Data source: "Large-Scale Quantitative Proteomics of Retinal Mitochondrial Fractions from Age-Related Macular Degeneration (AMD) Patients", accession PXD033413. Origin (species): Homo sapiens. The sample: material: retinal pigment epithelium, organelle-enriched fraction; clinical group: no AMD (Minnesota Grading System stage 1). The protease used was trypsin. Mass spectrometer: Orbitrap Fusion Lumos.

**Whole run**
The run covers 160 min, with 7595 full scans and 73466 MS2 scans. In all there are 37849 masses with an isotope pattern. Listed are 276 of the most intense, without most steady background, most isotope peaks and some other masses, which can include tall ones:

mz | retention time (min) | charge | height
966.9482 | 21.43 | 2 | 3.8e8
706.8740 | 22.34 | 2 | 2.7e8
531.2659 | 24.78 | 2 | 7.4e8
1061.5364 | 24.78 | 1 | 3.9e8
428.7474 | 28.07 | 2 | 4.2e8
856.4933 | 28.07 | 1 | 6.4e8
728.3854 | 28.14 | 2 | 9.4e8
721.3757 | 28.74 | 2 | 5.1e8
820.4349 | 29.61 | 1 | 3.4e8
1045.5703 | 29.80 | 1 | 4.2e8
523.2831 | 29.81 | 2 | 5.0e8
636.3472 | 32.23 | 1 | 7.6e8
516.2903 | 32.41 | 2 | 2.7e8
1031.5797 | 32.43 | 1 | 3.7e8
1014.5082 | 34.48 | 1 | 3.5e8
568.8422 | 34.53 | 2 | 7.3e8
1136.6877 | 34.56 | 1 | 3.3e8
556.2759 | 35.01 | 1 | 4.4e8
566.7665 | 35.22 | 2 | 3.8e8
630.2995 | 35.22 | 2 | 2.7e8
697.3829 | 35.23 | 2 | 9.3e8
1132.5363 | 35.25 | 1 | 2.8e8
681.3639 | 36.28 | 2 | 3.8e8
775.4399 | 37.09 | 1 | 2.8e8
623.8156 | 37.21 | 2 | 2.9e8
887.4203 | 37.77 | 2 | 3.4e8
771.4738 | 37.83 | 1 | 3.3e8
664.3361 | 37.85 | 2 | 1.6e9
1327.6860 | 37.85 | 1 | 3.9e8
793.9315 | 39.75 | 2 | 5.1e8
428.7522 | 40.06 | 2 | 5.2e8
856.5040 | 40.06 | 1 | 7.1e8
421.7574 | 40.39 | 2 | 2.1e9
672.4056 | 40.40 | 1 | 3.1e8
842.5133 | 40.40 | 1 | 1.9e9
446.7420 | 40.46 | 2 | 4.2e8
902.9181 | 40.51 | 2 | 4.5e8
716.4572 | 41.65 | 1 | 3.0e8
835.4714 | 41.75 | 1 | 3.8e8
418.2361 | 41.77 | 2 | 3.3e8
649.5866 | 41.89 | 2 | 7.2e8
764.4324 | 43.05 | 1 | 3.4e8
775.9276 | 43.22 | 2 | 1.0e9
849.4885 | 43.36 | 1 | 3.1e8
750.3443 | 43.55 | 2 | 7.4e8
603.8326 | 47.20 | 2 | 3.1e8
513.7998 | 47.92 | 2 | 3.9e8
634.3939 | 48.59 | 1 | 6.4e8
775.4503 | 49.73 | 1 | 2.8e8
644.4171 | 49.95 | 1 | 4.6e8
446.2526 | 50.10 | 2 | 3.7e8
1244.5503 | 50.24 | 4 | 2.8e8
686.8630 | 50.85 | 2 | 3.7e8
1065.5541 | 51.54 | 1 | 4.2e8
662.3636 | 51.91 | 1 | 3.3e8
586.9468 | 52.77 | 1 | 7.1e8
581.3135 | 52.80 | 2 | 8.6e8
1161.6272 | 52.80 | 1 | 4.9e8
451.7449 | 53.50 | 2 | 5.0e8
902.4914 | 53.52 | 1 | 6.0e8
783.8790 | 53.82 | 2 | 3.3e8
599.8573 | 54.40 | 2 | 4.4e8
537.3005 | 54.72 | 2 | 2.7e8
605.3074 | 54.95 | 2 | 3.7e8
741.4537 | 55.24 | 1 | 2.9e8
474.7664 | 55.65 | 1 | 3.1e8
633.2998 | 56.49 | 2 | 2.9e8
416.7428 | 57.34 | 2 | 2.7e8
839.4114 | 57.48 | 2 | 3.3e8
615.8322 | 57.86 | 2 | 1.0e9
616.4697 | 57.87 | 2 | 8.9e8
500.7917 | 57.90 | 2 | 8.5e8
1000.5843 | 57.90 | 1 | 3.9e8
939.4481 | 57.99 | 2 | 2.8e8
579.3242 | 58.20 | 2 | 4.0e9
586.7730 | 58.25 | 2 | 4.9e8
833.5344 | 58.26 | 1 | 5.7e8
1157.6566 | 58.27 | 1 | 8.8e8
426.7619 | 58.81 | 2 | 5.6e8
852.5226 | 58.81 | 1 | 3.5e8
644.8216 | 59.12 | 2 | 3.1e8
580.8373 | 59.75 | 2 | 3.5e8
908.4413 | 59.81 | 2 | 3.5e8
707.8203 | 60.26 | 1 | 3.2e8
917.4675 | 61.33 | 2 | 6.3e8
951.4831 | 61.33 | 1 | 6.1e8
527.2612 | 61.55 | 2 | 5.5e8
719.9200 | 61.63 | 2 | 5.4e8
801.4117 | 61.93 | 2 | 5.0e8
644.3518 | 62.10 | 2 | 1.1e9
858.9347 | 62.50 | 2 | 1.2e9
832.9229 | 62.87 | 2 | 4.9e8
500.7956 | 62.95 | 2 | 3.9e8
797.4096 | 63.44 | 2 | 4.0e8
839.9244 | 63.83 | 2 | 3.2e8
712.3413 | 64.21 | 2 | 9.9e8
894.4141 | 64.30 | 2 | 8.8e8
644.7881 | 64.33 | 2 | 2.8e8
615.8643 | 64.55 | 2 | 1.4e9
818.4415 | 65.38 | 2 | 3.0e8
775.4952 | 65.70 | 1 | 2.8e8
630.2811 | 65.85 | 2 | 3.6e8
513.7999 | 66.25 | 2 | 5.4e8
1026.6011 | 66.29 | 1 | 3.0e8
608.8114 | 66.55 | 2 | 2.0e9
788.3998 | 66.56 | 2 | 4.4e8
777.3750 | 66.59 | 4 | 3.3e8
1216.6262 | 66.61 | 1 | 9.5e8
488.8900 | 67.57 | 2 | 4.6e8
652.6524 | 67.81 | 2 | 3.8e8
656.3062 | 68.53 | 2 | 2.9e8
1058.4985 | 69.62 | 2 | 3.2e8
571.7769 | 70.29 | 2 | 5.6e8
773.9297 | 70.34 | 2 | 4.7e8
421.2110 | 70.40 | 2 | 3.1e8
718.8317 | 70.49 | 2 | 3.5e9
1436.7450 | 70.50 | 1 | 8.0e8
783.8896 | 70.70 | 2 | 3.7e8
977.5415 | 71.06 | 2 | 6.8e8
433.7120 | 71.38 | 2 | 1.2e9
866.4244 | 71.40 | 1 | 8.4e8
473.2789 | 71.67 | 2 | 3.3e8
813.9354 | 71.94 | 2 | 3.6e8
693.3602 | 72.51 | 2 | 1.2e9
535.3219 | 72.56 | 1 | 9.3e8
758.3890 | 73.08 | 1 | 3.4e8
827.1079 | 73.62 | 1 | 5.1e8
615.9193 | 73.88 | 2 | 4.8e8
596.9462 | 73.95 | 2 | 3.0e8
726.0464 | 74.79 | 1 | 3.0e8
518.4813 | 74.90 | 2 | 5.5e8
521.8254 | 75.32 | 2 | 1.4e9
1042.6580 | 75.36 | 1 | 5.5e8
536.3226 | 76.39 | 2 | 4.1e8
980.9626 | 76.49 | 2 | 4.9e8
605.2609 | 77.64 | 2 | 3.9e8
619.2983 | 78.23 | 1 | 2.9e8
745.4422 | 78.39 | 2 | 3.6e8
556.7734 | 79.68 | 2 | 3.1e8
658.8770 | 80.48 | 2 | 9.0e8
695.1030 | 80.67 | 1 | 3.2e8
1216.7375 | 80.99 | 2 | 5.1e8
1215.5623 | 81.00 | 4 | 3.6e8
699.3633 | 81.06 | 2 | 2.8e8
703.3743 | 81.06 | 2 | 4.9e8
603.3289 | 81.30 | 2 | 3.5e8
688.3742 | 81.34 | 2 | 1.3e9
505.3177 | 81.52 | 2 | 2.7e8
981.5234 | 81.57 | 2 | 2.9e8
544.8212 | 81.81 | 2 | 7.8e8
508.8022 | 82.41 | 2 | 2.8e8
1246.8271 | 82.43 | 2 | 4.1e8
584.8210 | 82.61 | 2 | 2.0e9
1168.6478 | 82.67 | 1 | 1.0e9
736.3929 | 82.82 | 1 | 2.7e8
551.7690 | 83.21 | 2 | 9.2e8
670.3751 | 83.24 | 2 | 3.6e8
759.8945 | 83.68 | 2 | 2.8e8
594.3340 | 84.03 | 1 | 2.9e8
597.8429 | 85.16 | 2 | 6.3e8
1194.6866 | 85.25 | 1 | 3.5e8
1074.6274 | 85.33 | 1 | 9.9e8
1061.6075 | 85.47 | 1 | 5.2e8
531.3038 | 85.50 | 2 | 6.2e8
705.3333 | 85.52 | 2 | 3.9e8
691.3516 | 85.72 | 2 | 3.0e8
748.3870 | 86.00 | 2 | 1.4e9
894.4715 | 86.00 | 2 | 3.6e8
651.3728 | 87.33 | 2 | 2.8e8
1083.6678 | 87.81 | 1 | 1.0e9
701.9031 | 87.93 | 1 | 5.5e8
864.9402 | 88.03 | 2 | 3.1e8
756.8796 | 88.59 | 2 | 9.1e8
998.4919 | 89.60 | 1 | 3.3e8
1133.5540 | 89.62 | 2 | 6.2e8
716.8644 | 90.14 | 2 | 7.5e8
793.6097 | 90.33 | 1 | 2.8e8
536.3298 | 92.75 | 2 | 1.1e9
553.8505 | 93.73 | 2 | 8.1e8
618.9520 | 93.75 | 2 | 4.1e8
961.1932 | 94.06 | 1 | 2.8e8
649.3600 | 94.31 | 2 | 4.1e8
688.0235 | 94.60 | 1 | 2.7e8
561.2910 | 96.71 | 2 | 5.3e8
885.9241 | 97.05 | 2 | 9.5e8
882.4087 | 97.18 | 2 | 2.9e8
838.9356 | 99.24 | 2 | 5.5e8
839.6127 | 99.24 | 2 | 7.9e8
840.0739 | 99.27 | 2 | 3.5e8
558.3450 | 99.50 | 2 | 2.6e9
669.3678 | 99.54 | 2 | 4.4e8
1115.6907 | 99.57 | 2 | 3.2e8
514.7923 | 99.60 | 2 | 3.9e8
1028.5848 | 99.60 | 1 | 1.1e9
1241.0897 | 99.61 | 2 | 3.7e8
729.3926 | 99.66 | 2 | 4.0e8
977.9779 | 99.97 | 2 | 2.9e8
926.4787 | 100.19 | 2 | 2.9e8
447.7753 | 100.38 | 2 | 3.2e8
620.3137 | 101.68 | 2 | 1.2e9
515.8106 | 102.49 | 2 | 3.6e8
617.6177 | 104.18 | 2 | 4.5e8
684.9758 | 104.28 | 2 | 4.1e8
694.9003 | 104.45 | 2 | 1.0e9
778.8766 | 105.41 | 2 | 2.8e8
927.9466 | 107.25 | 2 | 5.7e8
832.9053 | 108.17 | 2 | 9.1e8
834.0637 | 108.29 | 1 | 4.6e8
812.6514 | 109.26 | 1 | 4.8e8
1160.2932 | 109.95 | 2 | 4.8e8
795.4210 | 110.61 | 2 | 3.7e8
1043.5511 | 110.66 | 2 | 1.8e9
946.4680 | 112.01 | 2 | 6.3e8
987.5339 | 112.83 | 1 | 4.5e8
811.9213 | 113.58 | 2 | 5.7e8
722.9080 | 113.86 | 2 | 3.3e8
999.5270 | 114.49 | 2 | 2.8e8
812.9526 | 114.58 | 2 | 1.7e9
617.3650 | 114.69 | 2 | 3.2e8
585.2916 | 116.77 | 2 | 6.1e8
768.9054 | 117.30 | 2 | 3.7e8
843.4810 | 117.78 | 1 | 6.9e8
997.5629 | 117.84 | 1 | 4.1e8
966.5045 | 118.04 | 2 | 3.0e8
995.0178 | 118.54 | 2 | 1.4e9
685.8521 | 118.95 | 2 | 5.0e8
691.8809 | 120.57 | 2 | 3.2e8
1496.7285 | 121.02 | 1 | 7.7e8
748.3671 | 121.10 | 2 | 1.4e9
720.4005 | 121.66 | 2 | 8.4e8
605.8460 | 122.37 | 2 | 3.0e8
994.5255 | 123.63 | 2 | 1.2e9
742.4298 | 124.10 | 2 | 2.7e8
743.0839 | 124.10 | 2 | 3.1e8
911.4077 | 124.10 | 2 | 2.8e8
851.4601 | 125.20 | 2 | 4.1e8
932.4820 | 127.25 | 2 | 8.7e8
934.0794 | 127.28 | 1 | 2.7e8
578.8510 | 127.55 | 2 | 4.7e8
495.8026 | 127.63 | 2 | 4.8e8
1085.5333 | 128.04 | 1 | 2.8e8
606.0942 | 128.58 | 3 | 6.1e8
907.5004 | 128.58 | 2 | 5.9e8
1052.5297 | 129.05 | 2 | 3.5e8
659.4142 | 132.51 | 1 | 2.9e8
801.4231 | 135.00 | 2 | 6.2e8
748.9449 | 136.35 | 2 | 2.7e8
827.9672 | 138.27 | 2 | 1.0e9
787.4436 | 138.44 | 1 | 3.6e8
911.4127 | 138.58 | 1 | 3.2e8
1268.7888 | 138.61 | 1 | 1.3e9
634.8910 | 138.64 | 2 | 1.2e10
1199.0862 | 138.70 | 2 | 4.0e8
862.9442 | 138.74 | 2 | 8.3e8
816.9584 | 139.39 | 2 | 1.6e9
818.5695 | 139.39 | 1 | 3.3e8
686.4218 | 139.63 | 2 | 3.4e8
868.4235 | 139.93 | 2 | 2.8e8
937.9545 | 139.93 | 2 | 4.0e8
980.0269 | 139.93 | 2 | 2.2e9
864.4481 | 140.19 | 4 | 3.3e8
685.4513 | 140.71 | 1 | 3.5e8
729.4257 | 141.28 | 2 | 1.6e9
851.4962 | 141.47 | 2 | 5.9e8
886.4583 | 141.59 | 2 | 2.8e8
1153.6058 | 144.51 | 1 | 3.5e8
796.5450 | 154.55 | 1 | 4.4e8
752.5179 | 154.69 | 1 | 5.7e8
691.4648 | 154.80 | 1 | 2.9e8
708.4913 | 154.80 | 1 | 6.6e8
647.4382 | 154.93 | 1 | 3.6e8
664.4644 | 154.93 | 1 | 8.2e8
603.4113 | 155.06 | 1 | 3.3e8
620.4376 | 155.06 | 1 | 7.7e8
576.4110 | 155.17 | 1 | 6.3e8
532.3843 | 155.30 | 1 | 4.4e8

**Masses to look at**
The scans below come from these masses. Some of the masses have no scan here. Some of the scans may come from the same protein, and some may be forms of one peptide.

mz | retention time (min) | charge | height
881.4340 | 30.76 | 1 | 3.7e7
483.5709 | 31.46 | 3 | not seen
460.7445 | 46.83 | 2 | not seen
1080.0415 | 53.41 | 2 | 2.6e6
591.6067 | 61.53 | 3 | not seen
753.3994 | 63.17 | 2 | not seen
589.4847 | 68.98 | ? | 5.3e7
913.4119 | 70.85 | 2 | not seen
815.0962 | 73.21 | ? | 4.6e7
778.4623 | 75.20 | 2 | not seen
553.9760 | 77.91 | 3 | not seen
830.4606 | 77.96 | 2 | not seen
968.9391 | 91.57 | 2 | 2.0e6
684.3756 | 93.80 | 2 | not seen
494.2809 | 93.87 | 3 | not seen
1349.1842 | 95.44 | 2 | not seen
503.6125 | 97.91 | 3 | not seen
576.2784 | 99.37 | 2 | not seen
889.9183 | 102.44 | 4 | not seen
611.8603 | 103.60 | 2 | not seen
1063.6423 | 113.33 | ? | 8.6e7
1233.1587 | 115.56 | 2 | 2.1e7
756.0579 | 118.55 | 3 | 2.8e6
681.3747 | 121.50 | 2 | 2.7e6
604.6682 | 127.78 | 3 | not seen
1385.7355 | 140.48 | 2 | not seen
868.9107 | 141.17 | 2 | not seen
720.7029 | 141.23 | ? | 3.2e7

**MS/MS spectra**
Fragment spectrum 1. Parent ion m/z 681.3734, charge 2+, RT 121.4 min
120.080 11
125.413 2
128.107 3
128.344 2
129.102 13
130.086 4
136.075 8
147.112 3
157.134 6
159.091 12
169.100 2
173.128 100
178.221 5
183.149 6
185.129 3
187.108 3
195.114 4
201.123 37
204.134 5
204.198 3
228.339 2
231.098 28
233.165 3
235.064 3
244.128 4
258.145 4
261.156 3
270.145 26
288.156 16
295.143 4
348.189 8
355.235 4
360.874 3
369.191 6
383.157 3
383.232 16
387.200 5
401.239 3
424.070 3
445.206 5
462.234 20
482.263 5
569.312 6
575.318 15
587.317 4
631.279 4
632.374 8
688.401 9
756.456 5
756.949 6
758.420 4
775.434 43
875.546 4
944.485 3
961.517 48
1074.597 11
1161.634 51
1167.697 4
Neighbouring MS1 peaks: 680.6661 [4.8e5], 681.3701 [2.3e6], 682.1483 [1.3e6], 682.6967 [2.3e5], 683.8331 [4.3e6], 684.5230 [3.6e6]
Fragment ions:
147.112: y1 +K
261.156: y2 +N
348.189: y3 +S
462.234: y4 +N
575.318: y5 +I
688.401: y6 +L
775.434: y7 +S
961.517: y8 +W
1074.597: y9 +L
1161.634: y10 +S
201.123: b2 +TV
288.156: b3 +S
401.239: b4 +L
587.317: b5 +W
129.102: y1-H2O
130.086: y1-NH3
244.128: y2-NH3
445.206: y4-NH3
944.485: y8-NH3
270.145: b3-H2O
383.232: b4-H2O
569.312: b5-H2O
173.128: a2
187.108: VS internal
369.191: SLW-H2O internal
387.200: SLW internal
159.091: imm. W
Ranked matches:
  TVSLWSLINSNK (confidence 99%)

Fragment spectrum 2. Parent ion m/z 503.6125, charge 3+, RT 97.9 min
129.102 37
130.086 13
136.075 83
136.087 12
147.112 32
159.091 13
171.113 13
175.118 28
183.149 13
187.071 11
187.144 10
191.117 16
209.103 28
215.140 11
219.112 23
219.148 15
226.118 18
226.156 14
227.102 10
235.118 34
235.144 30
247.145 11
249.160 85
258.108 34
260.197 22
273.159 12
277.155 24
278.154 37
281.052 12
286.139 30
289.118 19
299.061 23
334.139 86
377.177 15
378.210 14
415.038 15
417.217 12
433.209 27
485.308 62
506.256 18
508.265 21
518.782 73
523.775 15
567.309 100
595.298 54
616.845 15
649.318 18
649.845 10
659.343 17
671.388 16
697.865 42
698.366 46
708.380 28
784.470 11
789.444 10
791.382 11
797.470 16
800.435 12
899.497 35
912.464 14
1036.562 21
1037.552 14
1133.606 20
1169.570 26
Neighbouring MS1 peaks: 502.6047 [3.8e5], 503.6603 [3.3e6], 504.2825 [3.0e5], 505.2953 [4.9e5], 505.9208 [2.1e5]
Fragment ions:
147.112: y1 +K
260.197: y2 +I
485.308: y4 +PQ
671.388: y5 +W
784.470: y6 +L
899.497: y7 +S[Formyl]
1036.562: y8 +H
518.782: y8++
1133.606: y9 +P
567.309: y9++
616.845: y10++ +V
277.155: b2 +LY
129.102: y1-H2O
130.086: y1-NH3
249.160: a2
226.118: PQ internal
235.118: PH internal
136.075: imm. Y
159.091: imm. W
Ranked matches:
  LYVPHS[Formyl]LWPQIK (confidence 90%)

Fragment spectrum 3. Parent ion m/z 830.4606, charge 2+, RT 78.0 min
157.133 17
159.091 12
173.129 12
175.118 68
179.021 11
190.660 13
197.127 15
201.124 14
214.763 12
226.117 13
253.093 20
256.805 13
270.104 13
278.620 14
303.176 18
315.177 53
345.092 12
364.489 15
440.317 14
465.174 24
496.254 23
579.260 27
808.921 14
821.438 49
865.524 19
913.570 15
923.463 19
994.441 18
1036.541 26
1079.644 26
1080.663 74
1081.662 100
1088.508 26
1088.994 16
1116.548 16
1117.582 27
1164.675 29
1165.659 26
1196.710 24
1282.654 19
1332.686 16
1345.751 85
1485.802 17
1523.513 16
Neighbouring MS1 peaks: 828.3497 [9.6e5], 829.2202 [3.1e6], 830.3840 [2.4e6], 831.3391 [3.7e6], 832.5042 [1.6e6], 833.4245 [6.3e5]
Fragment ions:
175.118: y1 +R
496.254: y4 +SAY
923.463: y8
1036.541: y9 +L
1345.751: y12 +PVL
315.177: b3 +SAR
865.524: b8
1164.675: b11 +VAE
1485.802: b14 +SAY
Ranked matches:
  SARPVLLQVAESAYR (confidence 90%)

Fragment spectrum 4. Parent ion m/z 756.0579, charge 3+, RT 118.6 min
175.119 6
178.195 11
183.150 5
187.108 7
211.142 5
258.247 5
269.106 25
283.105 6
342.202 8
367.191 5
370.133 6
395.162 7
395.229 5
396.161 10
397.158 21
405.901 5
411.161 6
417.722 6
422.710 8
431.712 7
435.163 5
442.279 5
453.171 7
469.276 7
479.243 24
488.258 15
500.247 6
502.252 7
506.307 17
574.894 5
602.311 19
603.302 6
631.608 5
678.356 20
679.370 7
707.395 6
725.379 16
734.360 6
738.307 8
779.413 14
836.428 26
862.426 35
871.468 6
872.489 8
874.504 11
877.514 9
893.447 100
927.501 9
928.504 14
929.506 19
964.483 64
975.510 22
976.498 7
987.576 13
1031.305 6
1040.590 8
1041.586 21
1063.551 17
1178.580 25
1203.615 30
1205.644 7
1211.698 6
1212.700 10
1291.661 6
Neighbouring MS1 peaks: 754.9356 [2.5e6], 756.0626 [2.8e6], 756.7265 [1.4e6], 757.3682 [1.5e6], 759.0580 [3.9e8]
Fragment ions:
175.119: y1 +R
506.307: y4 +IAF
678.356: y6 +GD
779.413: y7 +T
836.428: y8 +G
893.447: y9 +G
964.483: y10 +A
1063.551: y11 +V
1178.580: y12 +D
1291.661: y13 +L
269.106: b2 +MH
479.243: b4 +PL
734.360: b7 +PGT
862.426: b8 +Q
431.712: b8++
975.510: b9 +L
488.258: b9++
1203.615: b11 +LD
602.311: b11++
422.710: b8-H2O++
342.202: LLD internal
Ranked matches:
  MHPLPGTQLLDVAGGTGDIAFR (confidence 99%)

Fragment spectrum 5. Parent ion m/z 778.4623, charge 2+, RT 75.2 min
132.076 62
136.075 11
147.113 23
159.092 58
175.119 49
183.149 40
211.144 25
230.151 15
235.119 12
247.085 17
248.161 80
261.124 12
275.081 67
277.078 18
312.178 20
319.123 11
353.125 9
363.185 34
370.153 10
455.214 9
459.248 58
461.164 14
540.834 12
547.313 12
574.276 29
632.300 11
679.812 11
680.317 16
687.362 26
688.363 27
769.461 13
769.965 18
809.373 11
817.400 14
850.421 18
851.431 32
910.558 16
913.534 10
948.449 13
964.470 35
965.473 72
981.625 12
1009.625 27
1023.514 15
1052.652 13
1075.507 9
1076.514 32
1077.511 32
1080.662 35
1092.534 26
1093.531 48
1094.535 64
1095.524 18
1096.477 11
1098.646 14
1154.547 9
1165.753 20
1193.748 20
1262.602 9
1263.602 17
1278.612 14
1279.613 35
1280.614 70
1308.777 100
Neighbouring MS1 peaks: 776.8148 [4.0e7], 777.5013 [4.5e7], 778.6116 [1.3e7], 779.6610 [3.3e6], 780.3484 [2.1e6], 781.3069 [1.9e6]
Fragment ions:
147.113: y1 +K
248.161: y2 +T
363.185: y3 +D
547.313: y5 +AL
913.534: y9
211.144: b2 +PI
910.558: b8
1009.625: b9 +V
1080.662: b10 +A
540.834: b10++
1193.748: b11 +L
1308.777: b12 +D
230.151: y2-H2O
459.248: y4-NH3
183.149: a2
981.625: a9
1165.753: a11
769.461: p-H2O++
769.965: p-NH3++
136.075: imm. Y
Ranked matches:
  PILYRPVAVALDTK (confidence 99%)

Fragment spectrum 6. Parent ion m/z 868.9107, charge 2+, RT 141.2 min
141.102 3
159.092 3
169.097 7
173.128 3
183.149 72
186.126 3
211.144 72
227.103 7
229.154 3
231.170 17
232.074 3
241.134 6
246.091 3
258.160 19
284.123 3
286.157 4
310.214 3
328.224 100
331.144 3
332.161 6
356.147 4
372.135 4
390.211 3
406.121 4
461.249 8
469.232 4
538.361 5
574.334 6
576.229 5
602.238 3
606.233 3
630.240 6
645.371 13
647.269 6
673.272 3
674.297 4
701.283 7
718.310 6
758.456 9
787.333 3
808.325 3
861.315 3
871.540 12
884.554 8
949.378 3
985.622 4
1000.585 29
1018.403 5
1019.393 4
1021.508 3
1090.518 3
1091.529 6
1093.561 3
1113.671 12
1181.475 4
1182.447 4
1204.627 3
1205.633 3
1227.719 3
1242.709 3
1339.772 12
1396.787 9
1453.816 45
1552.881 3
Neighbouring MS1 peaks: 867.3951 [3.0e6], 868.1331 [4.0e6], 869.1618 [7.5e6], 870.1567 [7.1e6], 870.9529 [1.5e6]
Fragment ions:
231.170: y2 +LV
328.224: y3 +P
538.361: y5 +PI
246.091: b2 +NM
406.121: b3 +C[Carbamidomethyl]
576.229: b5 +GL
647.269: b6 +A
718.310: b7 +A
949.378: b9 +C[Carbamidomethyl]A
310.214: y3-H2O
630.240: b6-NH3
701.283: b7-NH3
861.315: b8-NH3
1018.403: b10-H2O
1019.393: b10-NH3
1181.475: b11-H2O
1182.447: b11-NH3
331.144: C[Carbamidomethyl]GL internal
Ranked matches:
  NMC[Carbamidomethyl]GLAAC[Carbamidomethyl]ASYPIPLV (confidence 99%)

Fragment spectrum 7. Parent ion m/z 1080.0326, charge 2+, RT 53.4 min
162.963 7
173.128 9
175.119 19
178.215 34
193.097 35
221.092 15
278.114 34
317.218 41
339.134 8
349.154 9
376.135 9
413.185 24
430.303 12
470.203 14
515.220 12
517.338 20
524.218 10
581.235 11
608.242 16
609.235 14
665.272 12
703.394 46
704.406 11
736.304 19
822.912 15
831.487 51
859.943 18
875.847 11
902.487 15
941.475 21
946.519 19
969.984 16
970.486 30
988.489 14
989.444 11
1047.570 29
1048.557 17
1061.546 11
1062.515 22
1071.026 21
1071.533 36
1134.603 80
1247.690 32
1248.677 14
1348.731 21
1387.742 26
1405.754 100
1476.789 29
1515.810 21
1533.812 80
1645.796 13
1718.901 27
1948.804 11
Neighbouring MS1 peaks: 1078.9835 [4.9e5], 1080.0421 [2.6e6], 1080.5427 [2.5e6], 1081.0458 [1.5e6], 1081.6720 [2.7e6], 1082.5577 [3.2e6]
Fragment ions:
317.218: y3 +GIK
430.303: y4 +L
517.338: y5 +S
703.394: y7 +GE
831.487: y8 +K
946.519: y9 +D
1047.570: y10 +T
1134.603: y11 +S
1247.690: y12 +L
1348.731: y13 +T
1405.754: y14 +G
1476.789: y15 +A
1533.812: y16 +G
1718.901: y18 +GQ
859.943: y18++
941.475: y19++ +Y
969.984: y20++ +G
221.092: b2 +GY
278.114: b3 +G
1387.742: y14-H2O
1515.810: y16-H2O
608.242: b6-H2O
609.235: b6-NH3
665.272: b7-H2O
736.304: b8-H2O
193.097: a2
1071.026: p-H2O++
970.486: y20++ 13C
1071.533: p-H2O++ 13C
Ranked matches:
  GYGYGQGAGTLSTDKGESLGIK (confidence 99%)

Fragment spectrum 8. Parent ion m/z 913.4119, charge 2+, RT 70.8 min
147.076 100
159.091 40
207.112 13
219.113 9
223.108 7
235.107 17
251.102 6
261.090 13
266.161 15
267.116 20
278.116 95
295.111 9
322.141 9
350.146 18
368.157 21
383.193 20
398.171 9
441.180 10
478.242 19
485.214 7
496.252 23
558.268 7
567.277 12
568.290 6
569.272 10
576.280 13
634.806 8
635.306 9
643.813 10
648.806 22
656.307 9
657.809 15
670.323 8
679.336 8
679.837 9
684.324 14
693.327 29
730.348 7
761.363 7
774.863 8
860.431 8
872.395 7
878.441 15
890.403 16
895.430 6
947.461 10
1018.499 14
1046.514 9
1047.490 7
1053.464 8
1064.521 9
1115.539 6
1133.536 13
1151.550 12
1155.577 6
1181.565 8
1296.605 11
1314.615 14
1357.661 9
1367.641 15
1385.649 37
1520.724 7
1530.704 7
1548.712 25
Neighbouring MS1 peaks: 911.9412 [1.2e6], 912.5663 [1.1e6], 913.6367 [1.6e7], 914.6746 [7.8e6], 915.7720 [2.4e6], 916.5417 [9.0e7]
Fragment ions:
147.076: y1 +Q
278.116: y2 +M
441.180: y3 +Y
368.157: b3 +ETH
496.252: b4 +K
878.441: b8
1064.521: b9 +W
1151.550: b10 +S
576.280: b10++
1314.615: b11 +Y
657.809: b11++
1385.649: b12 +A
693.327: b12++
1548.712: b13 +Y
774.863: b13++
261.090: y2-NH3
350.146: b3-H2O
478.242: b4-H2O
860.431: b8-H2O
1046.514: b9-H2O
1047.490: b9-NH3
1133.536: b10-H2O
567.277: b10-H2O++
1296.605: b11-H2O
648.806: b11-H2O++
1367.641: b12-H2O
684.324: b12-H2O++
1530.704: b13-H2O
1357.661: a12
1520.724: a13
207.112: YA-CO internal
223.108: SY-CO internal
235.107: YA internal
251.102: SY internal
266.161: HK internal
267.116: YM-CO internal
295.111: YM internal
322.141: SYA internal
383.193: PLGD internal
398.171: YAY internal
569.272: PLGDW internal
656.307: PLGDWS internal
159.091: imm. W
Ranked matches:
  ETHKPLGDWSYAYMQ (confidence 99%)

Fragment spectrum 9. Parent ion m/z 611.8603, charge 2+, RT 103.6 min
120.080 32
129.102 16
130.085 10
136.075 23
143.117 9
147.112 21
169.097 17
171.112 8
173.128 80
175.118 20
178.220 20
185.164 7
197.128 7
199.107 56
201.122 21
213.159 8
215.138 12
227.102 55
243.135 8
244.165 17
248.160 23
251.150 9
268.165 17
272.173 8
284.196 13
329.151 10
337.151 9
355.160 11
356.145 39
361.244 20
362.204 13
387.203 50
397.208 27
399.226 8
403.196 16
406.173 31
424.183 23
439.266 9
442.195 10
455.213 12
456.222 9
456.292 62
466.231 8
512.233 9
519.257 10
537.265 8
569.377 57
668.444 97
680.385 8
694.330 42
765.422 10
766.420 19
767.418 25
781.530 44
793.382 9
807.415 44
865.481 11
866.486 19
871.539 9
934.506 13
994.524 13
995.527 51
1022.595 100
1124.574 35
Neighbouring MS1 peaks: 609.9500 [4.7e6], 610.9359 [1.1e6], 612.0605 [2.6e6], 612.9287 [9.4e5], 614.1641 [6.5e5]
Fragment ions:
175.118: y1 +R
456.292: y4 +PLA
569.377: y5 +L
668.444: y6 +V
781.530: y7 +I
1022.595: y10 +D[Dehydrated]GS
201.122: b2 +SI
355.160: b4 +D[Dehydrated]G
442.195: b5 +S
439.266: y4-NH3
337.151: b4-H2O
424.183: b5-H2O
537.265: b6-H2O
173.128: a2
Ranked matches:
  SID[Dehydrated]GSIVLPLAR (confidence 85%)

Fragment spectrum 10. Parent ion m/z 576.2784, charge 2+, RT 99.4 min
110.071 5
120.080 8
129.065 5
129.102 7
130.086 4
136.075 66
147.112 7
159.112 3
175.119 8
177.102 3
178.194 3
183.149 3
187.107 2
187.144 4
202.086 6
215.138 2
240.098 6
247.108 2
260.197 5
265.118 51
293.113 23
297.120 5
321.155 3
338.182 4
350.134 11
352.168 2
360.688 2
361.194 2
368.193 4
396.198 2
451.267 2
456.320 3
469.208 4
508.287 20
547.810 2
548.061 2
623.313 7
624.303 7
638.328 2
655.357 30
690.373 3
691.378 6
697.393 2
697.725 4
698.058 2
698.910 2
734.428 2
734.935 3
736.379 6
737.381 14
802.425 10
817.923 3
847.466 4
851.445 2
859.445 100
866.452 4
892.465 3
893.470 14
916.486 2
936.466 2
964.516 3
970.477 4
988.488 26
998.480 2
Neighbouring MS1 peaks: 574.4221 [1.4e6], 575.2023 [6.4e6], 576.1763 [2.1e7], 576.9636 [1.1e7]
Fragment ions:
175.119: y1 +R
338.182: y2 +Y
451.267: y3 +L
508.287: y4 +G
655.357: y5 +F
802.425: y6 +F
859.445: y7 +G
988.488: y8 +E
293.113: b2 +YE
350.134: b3 +G
321.155: y2-NH3
638.328: y5-NH3
970.477: y8-H2O
265.118: a2
352.168: GFF internal
120.080: imm. F
136.075: imm. Y
Ranked matches:
  YEGFFGLYR (confidence 99%)

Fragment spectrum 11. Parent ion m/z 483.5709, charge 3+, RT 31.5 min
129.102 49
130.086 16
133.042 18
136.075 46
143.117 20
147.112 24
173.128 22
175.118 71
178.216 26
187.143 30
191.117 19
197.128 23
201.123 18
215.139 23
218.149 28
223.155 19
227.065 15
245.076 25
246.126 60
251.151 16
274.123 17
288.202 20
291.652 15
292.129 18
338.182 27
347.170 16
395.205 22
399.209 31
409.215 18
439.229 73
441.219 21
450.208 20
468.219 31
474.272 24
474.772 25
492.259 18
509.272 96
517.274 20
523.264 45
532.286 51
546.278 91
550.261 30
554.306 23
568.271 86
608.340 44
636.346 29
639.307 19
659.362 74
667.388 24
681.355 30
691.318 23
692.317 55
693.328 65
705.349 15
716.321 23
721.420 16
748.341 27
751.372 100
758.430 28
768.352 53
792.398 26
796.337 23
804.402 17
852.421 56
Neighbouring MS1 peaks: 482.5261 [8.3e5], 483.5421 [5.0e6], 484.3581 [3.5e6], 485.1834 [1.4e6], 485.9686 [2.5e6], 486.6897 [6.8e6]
Fragment ions:
175.118: y1 +R
439.229: y3 +TY
568.271: y4 +E
681.355: y5 +L
201.123: b2 +IS
338.182: b3 +H
409.215: b4 +A
639.307: b6 +TE
768.352: b7 +E
441.219: b8++ +L
550.261: y4-H2O
492.259: b5-H2O
173.128: a2
136.075: imm. Y
Ranked matches:
  ISHATEELETYR (confidence 99%)
Another precursor seems to contribute: ASHTAPQVLFSHR [z=3] - y3 399.209, b5 468.219, y4 546.278, y5 659.362, b7 693.328, y6 758.430, b8 792.398

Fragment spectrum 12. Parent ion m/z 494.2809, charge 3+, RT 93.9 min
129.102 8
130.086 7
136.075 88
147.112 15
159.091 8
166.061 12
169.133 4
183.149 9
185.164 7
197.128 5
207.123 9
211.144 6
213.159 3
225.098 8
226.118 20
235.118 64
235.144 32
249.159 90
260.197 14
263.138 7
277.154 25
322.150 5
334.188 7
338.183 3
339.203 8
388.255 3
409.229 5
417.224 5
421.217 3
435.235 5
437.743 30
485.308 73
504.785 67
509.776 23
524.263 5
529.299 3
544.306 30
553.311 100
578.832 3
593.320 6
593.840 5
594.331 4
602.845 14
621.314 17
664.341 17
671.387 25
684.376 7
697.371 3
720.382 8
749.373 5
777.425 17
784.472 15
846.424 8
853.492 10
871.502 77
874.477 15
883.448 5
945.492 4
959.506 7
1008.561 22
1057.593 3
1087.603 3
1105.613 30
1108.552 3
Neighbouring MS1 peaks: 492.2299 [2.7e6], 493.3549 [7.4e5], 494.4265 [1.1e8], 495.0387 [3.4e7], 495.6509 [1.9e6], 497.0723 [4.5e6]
Relative to scan 2, this peptide measures about 27.99 Da lighter. The peaks in common include that scan's b2, y1, y2, y4, y5 and y6. Moved by the same mass, divided by the ion's charge: scan 2's y7 to 871.502, y8 to 1008.561, y8++ to 504.785, y9 to 1105.613, y9++ to 553.311.
Fragment ions:
147.112: y1 +K
260.197: y2 +I
388.255: y3 +Q
485.308: y4 +P
671.387: y5 +W
784.472: y6 +L
871.502: y7 +S
1008.561: y8 +H
504.785: y8++
1105.613: y9 +P
553.311: y9++
602.845: y10++ +V
684.376: y11++ +Y
277.154: b2 +LY
697.371: b6
129.102: y1-H2O
130.086: y1-NH3
853.492: y7-H2O
1087.603: y9-H2O
544.306: y9-H2O++
593.840: y10-H2O++
594.331: y10-NH3++
249.159: a2
169.133: VP-CO internal
197.128: VP internal
207.123: PH-CO internal
225.098: HS internal
226.118: PQ internal
235.118: PH internal
235.144: YV-CO internal
263.138: YV internal
322.150: PHS internal
334.188: VPH internal
338.183: HSL internal
339.203: PQI internal
421.217: VPHS internal
435.235: PHSL internal
524.263: HSLW internal
621.314: PHSLW internal
136.075: imm. Y
159.091: imm. W
Ranked matches:
  LYVPHSLWPQIK (confidence 99%)

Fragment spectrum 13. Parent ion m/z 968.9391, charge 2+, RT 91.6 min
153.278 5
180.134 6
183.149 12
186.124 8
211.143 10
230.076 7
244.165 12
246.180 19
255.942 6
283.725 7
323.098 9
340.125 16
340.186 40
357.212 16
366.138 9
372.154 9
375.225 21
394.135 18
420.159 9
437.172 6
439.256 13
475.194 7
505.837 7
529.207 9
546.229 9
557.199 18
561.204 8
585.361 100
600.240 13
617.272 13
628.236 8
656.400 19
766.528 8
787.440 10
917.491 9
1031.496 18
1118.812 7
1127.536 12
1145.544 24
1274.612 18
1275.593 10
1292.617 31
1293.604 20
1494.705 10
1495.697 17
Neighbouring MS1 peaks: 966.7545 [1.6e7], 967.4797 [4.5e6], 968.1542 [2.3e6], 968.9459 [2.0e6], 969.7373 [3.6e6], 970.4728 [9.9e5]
Fragment ions: nothing assigned
Ranked matches: no confident match

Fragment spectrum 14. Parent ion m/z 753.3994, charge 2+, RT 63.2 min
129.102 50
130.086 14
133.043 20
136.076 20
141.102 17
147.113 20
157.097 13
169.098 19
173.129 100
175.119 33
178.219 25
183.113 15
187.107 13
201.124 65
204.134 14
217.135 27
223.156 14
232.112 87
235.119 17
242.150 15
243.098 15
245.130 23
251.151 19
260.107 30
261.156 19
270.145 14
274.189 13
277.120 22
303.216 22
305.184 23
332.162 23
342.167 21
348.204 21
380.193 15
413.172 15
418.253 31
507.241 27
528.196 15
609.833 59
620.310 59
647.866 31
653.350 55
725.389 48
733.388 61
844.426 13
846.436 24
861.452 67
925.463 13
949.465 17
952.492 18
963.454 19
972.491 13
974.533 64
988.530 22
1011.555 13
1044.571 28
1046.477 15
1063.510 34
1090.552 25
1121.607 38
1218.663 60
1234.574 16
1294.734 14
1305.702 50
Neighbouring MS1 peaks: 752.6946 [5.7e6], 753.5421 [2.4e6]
Fragment ions:
147.113: y1 +K
303.216: y2 +R
620.310: y5 +SDD
733.388: y6 +L
861.452: y7 +Q
974.533: y8 +L
1121.607: y9 +F
1218.663: y10 +P
609.833: y10++
1305.702: y11 +S
653.350: y11++
201.124: b2 +TV
129.102: y1-H2O
130.086: y1-NH3
844.426: y7-NH3
183.113: b2-H2O
270.145: b3-H2O
173.129: a2
217.135: PF-CO internal
242.150: LQ internal
245.130: PF internal
332.162: SPF internal
Ranked matches:
  TVSPFLQLSDDRK (confidence 99%)

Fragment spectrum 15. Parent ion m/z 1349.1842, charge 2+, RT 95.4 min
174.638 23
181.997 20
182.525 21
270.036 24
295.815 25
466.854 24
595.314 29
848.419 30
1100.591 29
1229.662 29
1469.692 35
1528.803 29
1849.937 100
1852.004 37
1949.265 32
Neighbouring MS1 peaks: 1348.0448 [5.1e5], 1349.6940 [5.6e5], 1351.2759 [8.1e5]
Fragment ions:
595.314: y5
1229.662: y11
1528.803: y14 +LAD
1849.937: y17 +PSH
848.419: b7
Ranked matches:
  LQYSQDIPSHLADEHALIASYVAR (confidence 60%)

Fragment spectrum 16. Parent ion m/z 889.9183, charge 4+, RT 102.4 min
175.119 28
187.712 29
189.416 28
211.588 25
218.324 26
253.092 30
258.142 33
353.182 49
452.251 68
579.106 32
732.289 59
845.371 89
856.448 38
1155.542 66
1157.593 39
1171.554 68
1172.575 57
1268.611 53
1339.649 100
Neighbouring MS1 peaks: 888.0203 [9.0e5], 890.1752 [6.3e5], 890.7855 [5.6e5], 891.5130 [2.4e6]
Fragment ions: nothing assigned
Ranked matches: unidentified

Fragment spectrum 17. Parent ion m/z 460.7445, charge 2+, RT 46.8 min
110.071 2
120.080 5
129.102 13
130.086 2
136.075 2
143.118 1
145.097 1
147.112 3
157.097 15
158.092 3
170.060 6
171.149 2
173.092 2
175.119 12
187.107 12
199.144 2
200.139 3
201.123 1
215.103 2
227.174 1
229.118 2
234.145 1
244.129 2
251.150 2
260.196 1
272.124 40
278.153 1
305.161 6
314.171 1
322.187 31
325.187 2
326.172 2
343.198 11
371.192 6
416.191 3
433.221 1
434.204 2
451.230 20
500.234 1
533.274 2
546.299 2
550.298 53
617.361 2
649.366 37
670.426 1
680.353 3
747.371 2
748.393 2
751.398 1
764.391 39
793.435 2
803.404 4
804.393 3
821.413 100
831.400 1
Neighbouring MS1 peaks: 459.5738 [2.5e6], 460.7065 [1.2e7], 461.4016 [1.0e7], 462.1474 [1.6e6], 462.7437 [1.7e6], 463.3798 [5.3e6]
Fragment ions:
175.119: y1 +R
322.187: y2 +F
451.230: y3 +E
550.298: y4 +V
649.366: y5 +V
325.187: y5++
764.391: y6 +D
821.413: y7 +G
157.097: b2 +VG
272.124: b3 +D
371.192: b4 +V
158.092: y1-NH3
305.161: y2-NH3
433.221: y3-H2O
434.204: y3-NH3
533.274: y4-NH3
747.371: y6-NH3
803.404: y7-H2O
804.393: y7-NH3
129.102: a2
244.129: a3
343.198: a4
171.149: VV-CO internal
187.107: DV-CO internal
199.144: VV internal
201.123: VE-CO internal
215.103: DV internal
229.118: VE internal
314.171: DVV internal
120.080: imm. F
Ranked matches:
  VGDVVEFR (confidence 99%)

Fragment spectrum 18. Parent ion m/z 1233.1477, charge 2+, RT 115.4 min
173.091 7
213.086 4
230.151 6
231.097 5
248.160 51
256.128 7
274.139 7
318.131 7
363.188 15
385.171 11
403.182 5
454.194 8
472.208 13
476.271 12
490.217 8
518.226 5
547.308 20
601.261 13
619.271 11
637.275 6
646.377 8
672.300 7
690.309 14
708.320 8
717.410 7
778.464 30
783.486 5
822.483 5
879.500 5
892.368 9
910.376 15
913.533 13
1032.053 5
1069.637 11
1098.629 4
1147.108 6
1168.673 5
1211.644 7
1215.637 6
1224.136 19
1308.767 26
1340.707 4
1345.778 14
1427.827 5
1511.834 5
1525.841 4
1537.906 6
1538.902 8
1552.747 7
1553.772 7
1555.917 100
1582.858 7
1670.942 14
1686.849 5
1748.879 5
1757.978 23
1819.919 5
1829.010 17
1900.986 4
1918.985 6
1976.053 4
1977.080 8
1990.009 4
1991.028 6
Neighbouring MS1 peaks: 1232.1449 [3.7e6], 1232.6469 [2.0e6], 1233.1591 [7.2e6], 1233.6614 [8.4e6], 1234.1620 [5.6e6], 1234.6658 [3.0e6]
Compared with scan 5, the neutral mass is about 909.37 Da heavier. Shared peaks include that scan's y2, y3, y5 and y9. Moved by the same mass: that scan's b8 to 1819.919 (b17 here), b9 to 1918.985 (b18 here), b10 to 1990.009 (b19 here).
Fragment ions:
248.160: y2 +TK
363.188: y3 +D
476.271: y4 +L
547.308: y5 +A
646.377: y6 +V
717.410: y7 +A
913.533: y9 +PV
1069.637: y10 +R
1345.778: y12 +LY
1555.917: y14 +PI
778.464: y14++
1670.942: y15 +D
1757.978: y16 +S
879.500: y16++
1829.010: y17 +A
1032.053: y19++ +SF
1147.108: y21++ +TE
173.091: b2 +TA
274.139: b3 +T
403.182: b4 +E
490.217: b5 +S
637.275: b6 +F
708.320: b7 +A
910.376: b9 +SD
1552.747: b14
1748.879: b16 +PV
1819.919: b17 +A
1918.985: b18 +V
1990.009: b19 +A
230.151: y2-H2O
1537.906: y14-H2O
1538.902: y14-NH3
256.128: b3-H2O
385.171: b4-H2O
472.208: b5-H2O
619.271: b6-H2O
690.309: b7-H2O
892.368: b9-H2O
1900.986: b18-H2O
1224.136: p-H2O++
213.086: DP internal
231.097: TE internal
318.131: TES internal
1991.028: b19 13C
Ranked matches:
  TATESFASDPILYRPVAVALDTK (confidence 99%)

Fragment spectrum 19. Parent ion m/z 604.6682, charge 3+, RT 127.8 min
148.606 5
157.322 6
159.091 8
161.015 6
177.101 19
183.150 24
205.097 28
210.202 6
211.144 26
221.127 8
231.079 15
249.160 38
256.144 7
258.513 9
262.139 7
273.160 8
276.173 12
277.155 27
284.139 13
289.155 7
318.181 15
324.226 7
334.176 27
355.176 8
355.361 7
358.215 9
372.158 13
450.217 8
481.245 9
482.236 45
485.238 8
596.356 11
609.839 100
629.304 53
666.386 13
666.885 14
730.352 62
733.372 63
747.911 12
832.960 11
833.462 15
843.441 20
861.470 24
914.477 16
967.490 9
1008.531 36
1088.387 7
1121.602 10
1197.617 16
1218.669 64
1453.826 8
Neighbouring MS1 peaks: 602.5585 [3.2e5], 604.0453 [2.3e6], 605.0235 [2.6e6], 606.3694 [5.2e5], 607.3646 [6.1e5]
Fragment ions:
262.139: y2 +S[Formyl]K
450.217: y4 +ST
733.372: y7 +PSV
861.470: y8 +K
1008.531: y9 +F
1121.602: y10 +L
1218.669: y11 +P
609.839: y11++
666.386: y12++ +L
747.911: y13++ +Y
832.960: y15++ +GL
205.097: b2 +FG
318.181: b3 +L
481.245: b4 +Y
177.101: a2
183.150: LP-CO internal
211.144: LP internal
249.160: LY-CO internal
277.155: LY internal
324.226: LPL internal
334.176: GLY internal
358.215: PLF internal
666.885: y12++ 13C
833.462: y15++ 13C
Ranked matches:
  FGLYLPLFKPSVSTS[Formyl]K (confidence 80%)
  FGLYLPLFKPSVS[Formyl]TSK (confidence 5%)

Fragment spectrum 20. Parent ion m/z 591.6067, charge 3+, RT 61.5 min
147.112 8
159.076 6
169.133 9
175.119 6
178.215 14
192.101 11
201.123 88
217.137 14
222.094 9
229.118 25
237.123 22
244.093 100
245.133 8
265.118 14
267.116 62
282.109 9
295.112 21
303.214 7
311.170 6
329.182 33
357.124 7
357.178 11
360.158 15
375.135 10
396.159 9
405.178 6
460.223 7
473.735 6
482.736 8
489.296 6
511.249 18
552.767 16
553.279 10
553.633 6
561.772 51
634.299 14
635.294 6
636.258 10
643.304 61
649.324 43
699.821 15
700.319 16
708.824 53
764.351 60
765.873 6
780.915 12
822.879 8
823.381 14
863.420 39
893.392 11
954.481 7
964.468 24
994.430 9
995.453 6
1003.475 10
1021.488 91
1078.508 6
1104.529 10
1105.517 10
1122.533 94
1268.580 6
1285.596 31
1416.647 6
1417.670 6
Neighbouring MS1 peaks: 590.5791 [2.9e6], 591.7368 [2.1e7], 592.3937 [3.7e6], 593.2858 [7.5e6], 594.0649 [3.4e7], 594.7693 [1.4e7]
Fragment ions:
147.112: y1 +K
303.214: y2 +R
489.296: y3 +W
649.324: y4 +C[Carbamidomethyl]
764.351: y5 +D
863.420: y6 +V
964.468: y7 +T
482.736: y7++
1021.488: y8 +G
511.249: y8++
1122.533: y9 +T
561.772: y9++
1285.596: y10 +Y
643.304: y10++
1416.647: y11 +M
708.824: y11++
822.879: y13++ +DI
244.093: b3 +GAD
357.178: b4 +I
473.735: y7-H2O++
1003.475: y8-H2O
1104.529: y9-H2O
1105.517: y9-NH3
552.767: y9-H2O++
1268.580: y10-NH3
634.299: y10-H2O++
699.821: y11-H2O++
329.182: a4
159.076: TG internal
201.123: TV internal
217.137: IM-CO internal
229.118: DI internal
237.123: YT-CO internal
245.133: IM internal
265.118: YT internal
267.116: MY-CO internal
295.112: MY internal
360.158: DIM internal
375.135: VDC[Carbamidomethyl] internal
396.159: MYT internal
700.319: y11-H2O++ 13C
823.381: y13++ 13C
Ranked matches:
  GADIMYTGTVDC[Carbamidomethyl]WRK (confidence 99%)

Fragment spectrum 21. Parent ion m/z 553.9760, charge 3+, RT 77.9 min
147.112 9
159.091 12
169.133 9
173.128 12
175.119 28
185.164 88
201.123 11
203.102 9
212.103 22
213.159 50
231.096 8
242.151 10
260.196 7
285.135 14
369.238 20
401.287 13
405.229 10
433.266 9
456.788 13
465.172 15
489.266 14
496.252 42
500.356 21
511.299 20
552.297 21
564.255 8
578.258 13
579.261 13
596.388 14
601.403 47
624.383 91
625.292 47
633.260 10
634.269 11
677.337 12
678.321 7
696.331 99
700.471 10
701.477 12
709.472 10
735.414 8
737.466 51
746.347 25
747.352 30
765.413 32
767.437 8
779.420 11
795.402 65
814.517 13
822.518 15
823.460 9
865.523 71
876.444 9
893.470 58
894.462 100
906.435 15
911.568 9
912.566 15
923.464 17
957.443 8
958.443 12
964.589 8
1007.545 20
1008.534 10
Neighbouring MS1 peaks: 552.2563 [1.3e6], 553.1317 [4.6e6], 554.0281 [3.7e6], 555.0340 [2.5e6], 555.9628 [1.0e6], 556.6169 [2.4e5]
The same neutral mass as scan 3, in a different charge state and at about the same time. Recurring here: that scan's b8, y1, y4 and y8.
Fragment ions:
175.119: y1 +R
496.252: y4 +SAY
625.292: y5 +E
696.331: y6 +A
795.402: y7 +V
923.464: y8 +Q
511.299: b5
624.383: b6 +L
737.466: b7 +L
369.238: b7++
865.523: b8 +Q
433.266: b8++
964.589: b9 +V
678.321: y6-H2O
906.435: y8-NH3
596.388: a6
709.472: a7
Ranked matches:
  SARPVLLQVAESAYR (confidence 99%)

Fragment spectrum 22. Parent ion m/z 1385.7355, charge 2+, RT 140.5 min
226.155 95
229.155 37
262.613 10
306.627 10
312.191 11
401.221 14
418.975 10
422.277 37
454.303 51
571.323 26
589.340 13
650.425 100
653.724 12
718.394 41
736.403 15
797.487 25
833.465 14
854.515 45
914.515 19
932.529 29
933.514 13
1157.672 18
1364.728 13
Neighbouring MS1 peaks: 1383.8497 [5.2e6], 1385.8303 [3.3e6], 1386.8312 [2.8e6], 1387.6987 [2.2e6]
Fragment ions:
312.191: y3 +PVP
914.515: y8
797.487: b8
854.515: b9 +G
Ranked matches:
  GDVVIVLTGWRPGSGFTNTM[Oxidation]RVVPVP (confidence 60%)

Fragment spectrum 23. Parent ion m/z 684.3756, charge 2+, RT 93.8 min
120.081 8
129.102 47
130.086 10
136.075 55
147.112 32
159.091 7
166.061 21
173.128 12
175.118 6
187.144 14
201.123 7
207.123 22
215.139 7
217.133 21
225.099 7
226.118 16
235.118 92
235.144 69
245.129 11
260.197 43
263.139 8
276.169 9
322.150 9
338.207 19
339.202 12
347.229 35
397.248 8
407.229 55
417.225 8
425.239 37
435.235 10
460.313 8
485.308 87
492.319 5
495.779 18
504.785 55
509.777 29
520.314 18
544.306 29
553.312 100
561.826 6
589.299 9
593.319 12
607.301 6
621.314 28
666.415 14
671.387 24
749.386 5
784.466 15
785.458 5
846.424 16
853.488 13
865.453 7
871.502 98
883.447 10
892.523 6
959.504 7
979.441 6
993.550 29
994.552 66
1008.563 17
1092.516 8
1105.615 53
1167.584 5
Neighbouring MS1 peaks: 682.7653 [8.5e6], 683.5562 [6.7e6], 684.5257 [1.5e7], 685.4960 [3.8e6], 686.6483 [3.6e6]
Relative to scan 12, this peptide measures about 113.08 Da lighter. The peaks in common include that scan's y4, y5, y6, y7, y8, y8++, y9 and y9++.
Fragment ions:
147.112: y1 +K
260.197: y2 +I
485.308: y4 +PQ
671.387: y5 +W
784.466: y6 +L
871.502: y7 +S
1008.563: y8 +H
504.785: y8++
1105.615: y9 +P
553.312: y9++
263.139: b2 +YV
883.447: b7
129.102: y1-H2O
130.086: y1-NH3
853.488: y7-H2O
495.779: y8-H2O++
544.306: y9-H2O++
245.129: b2-H2O
235.144: a2
173.128: SL-CO internal
201.123: SL internal
207.123: PH-CO internal
225.099: HS internal
226.118: PQ internal
235.118: PH internal
322.150: PHS internal
339.202: PQI internal
435.235: PHSL internal
621.314: PHSLW internal
136.075: imm. Y
159.091: imm. W
Ranked matches:
  YVPHSLWPQIK (confidence 99%)

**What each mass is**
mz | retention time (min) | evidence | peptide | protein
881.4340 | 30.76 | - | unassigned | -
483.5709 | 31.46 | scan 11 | ISHATEELETYR | MIA2 (or a close relative)
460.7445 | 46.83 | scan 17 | VGDVVEFR | CYB5R1
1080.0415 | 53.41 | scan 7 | GYGYGQGAGTLSTDKGESLGIK | CSRP1
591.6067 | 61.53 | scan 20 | GADIMYTGTVDC[Carbamidomethyl]WRK | SLC25A4 (or a close relative)
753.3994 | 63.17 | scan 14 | TVSPFLQLSDDRK | BSPRY
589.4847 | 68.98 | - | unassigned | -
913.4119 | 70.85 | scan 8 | ETHKPLGDWSYAYMQ | ALDH4A1
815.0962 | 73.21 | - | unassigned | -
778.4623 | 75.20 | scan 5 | PILYRPVAVALDTK | PKM
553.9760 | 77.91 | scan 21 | SARPVLLQVAESAYR | SLC25A13
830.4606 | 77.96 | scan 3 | SARPVLLQVAESAYR | SLC25A13
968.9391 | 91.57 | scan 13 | unassigned | -
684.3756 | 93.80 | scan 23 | YVPHSLWPQIK | ALDH4A1
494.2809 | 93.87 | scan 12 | LYVPHSLWPQIK | ALDH4A1
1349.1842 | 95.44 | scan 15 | LQYSQDIPSHLADEHALIASYVAR (uncertain) | DTNB, if the peptide is right
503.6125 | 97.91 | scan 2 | LYVPHS[Formyl]LWPQIK | ALDH4A1
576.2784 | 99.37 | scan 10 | YEGFFGLYR | SLC25A13 (or a close relative)
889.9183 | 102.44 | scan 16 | unassigned | -
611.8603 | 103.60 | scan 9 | SID[Dehydrated]GSIVLPLAR | ATP13A1
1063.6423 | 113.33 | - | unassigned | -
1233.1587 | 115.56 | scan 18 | TATESFASDPILYRPVAVALDTK | PKM
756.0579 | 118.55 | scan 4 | MHPLPGTQLLDVAGGTGDIAFR | COQ5
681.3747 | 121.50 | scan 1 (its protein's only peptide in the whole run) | TVSLWSLINSNK | MTM1 (rests on one peptide)
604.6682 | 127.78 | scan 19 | FGLYLPLFKPSVSTS[Formyl]K (site uncertain) | SLC25A13
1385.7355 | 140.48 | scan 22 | GDVVIVLTGWRPGSGFTNTM[Oxidation]RVVPVP (uncertain) | PKM, if the peptide is right
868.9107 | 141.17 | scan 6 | NMC[Carbamidomethyl]GLAAC[Carbamidomethyl]ASYPIPLV | CTSH
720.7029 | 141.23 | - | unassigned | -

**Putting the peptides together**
- Scans 2, 8, 12 and 23: 3 peptides of Delta-1-pyrroline-5-carboxylate dehydrogenase, mitochondrial (ALDH4A1, P30038). These scans cover residues 354-365 and 549-563 of its 563 residues.
- Scans 3, 10, 19 and 21: 3 peptides of Electrogenic aspartate/glutamate antiporter SLC25A13, mitochondrial (SLC25A13, Q9UJS0). These scans cover residues 317-331, 384-392 and 654-669 of its 675 residues. 1 of the peptides could also come from a close relative.
- Scans 5 and 18: 2 peptides of Pyruvate kinase PKM (PKM, P14618). These scans cover residues 93-115 of its 531 residues. Scan 22 may belong here too.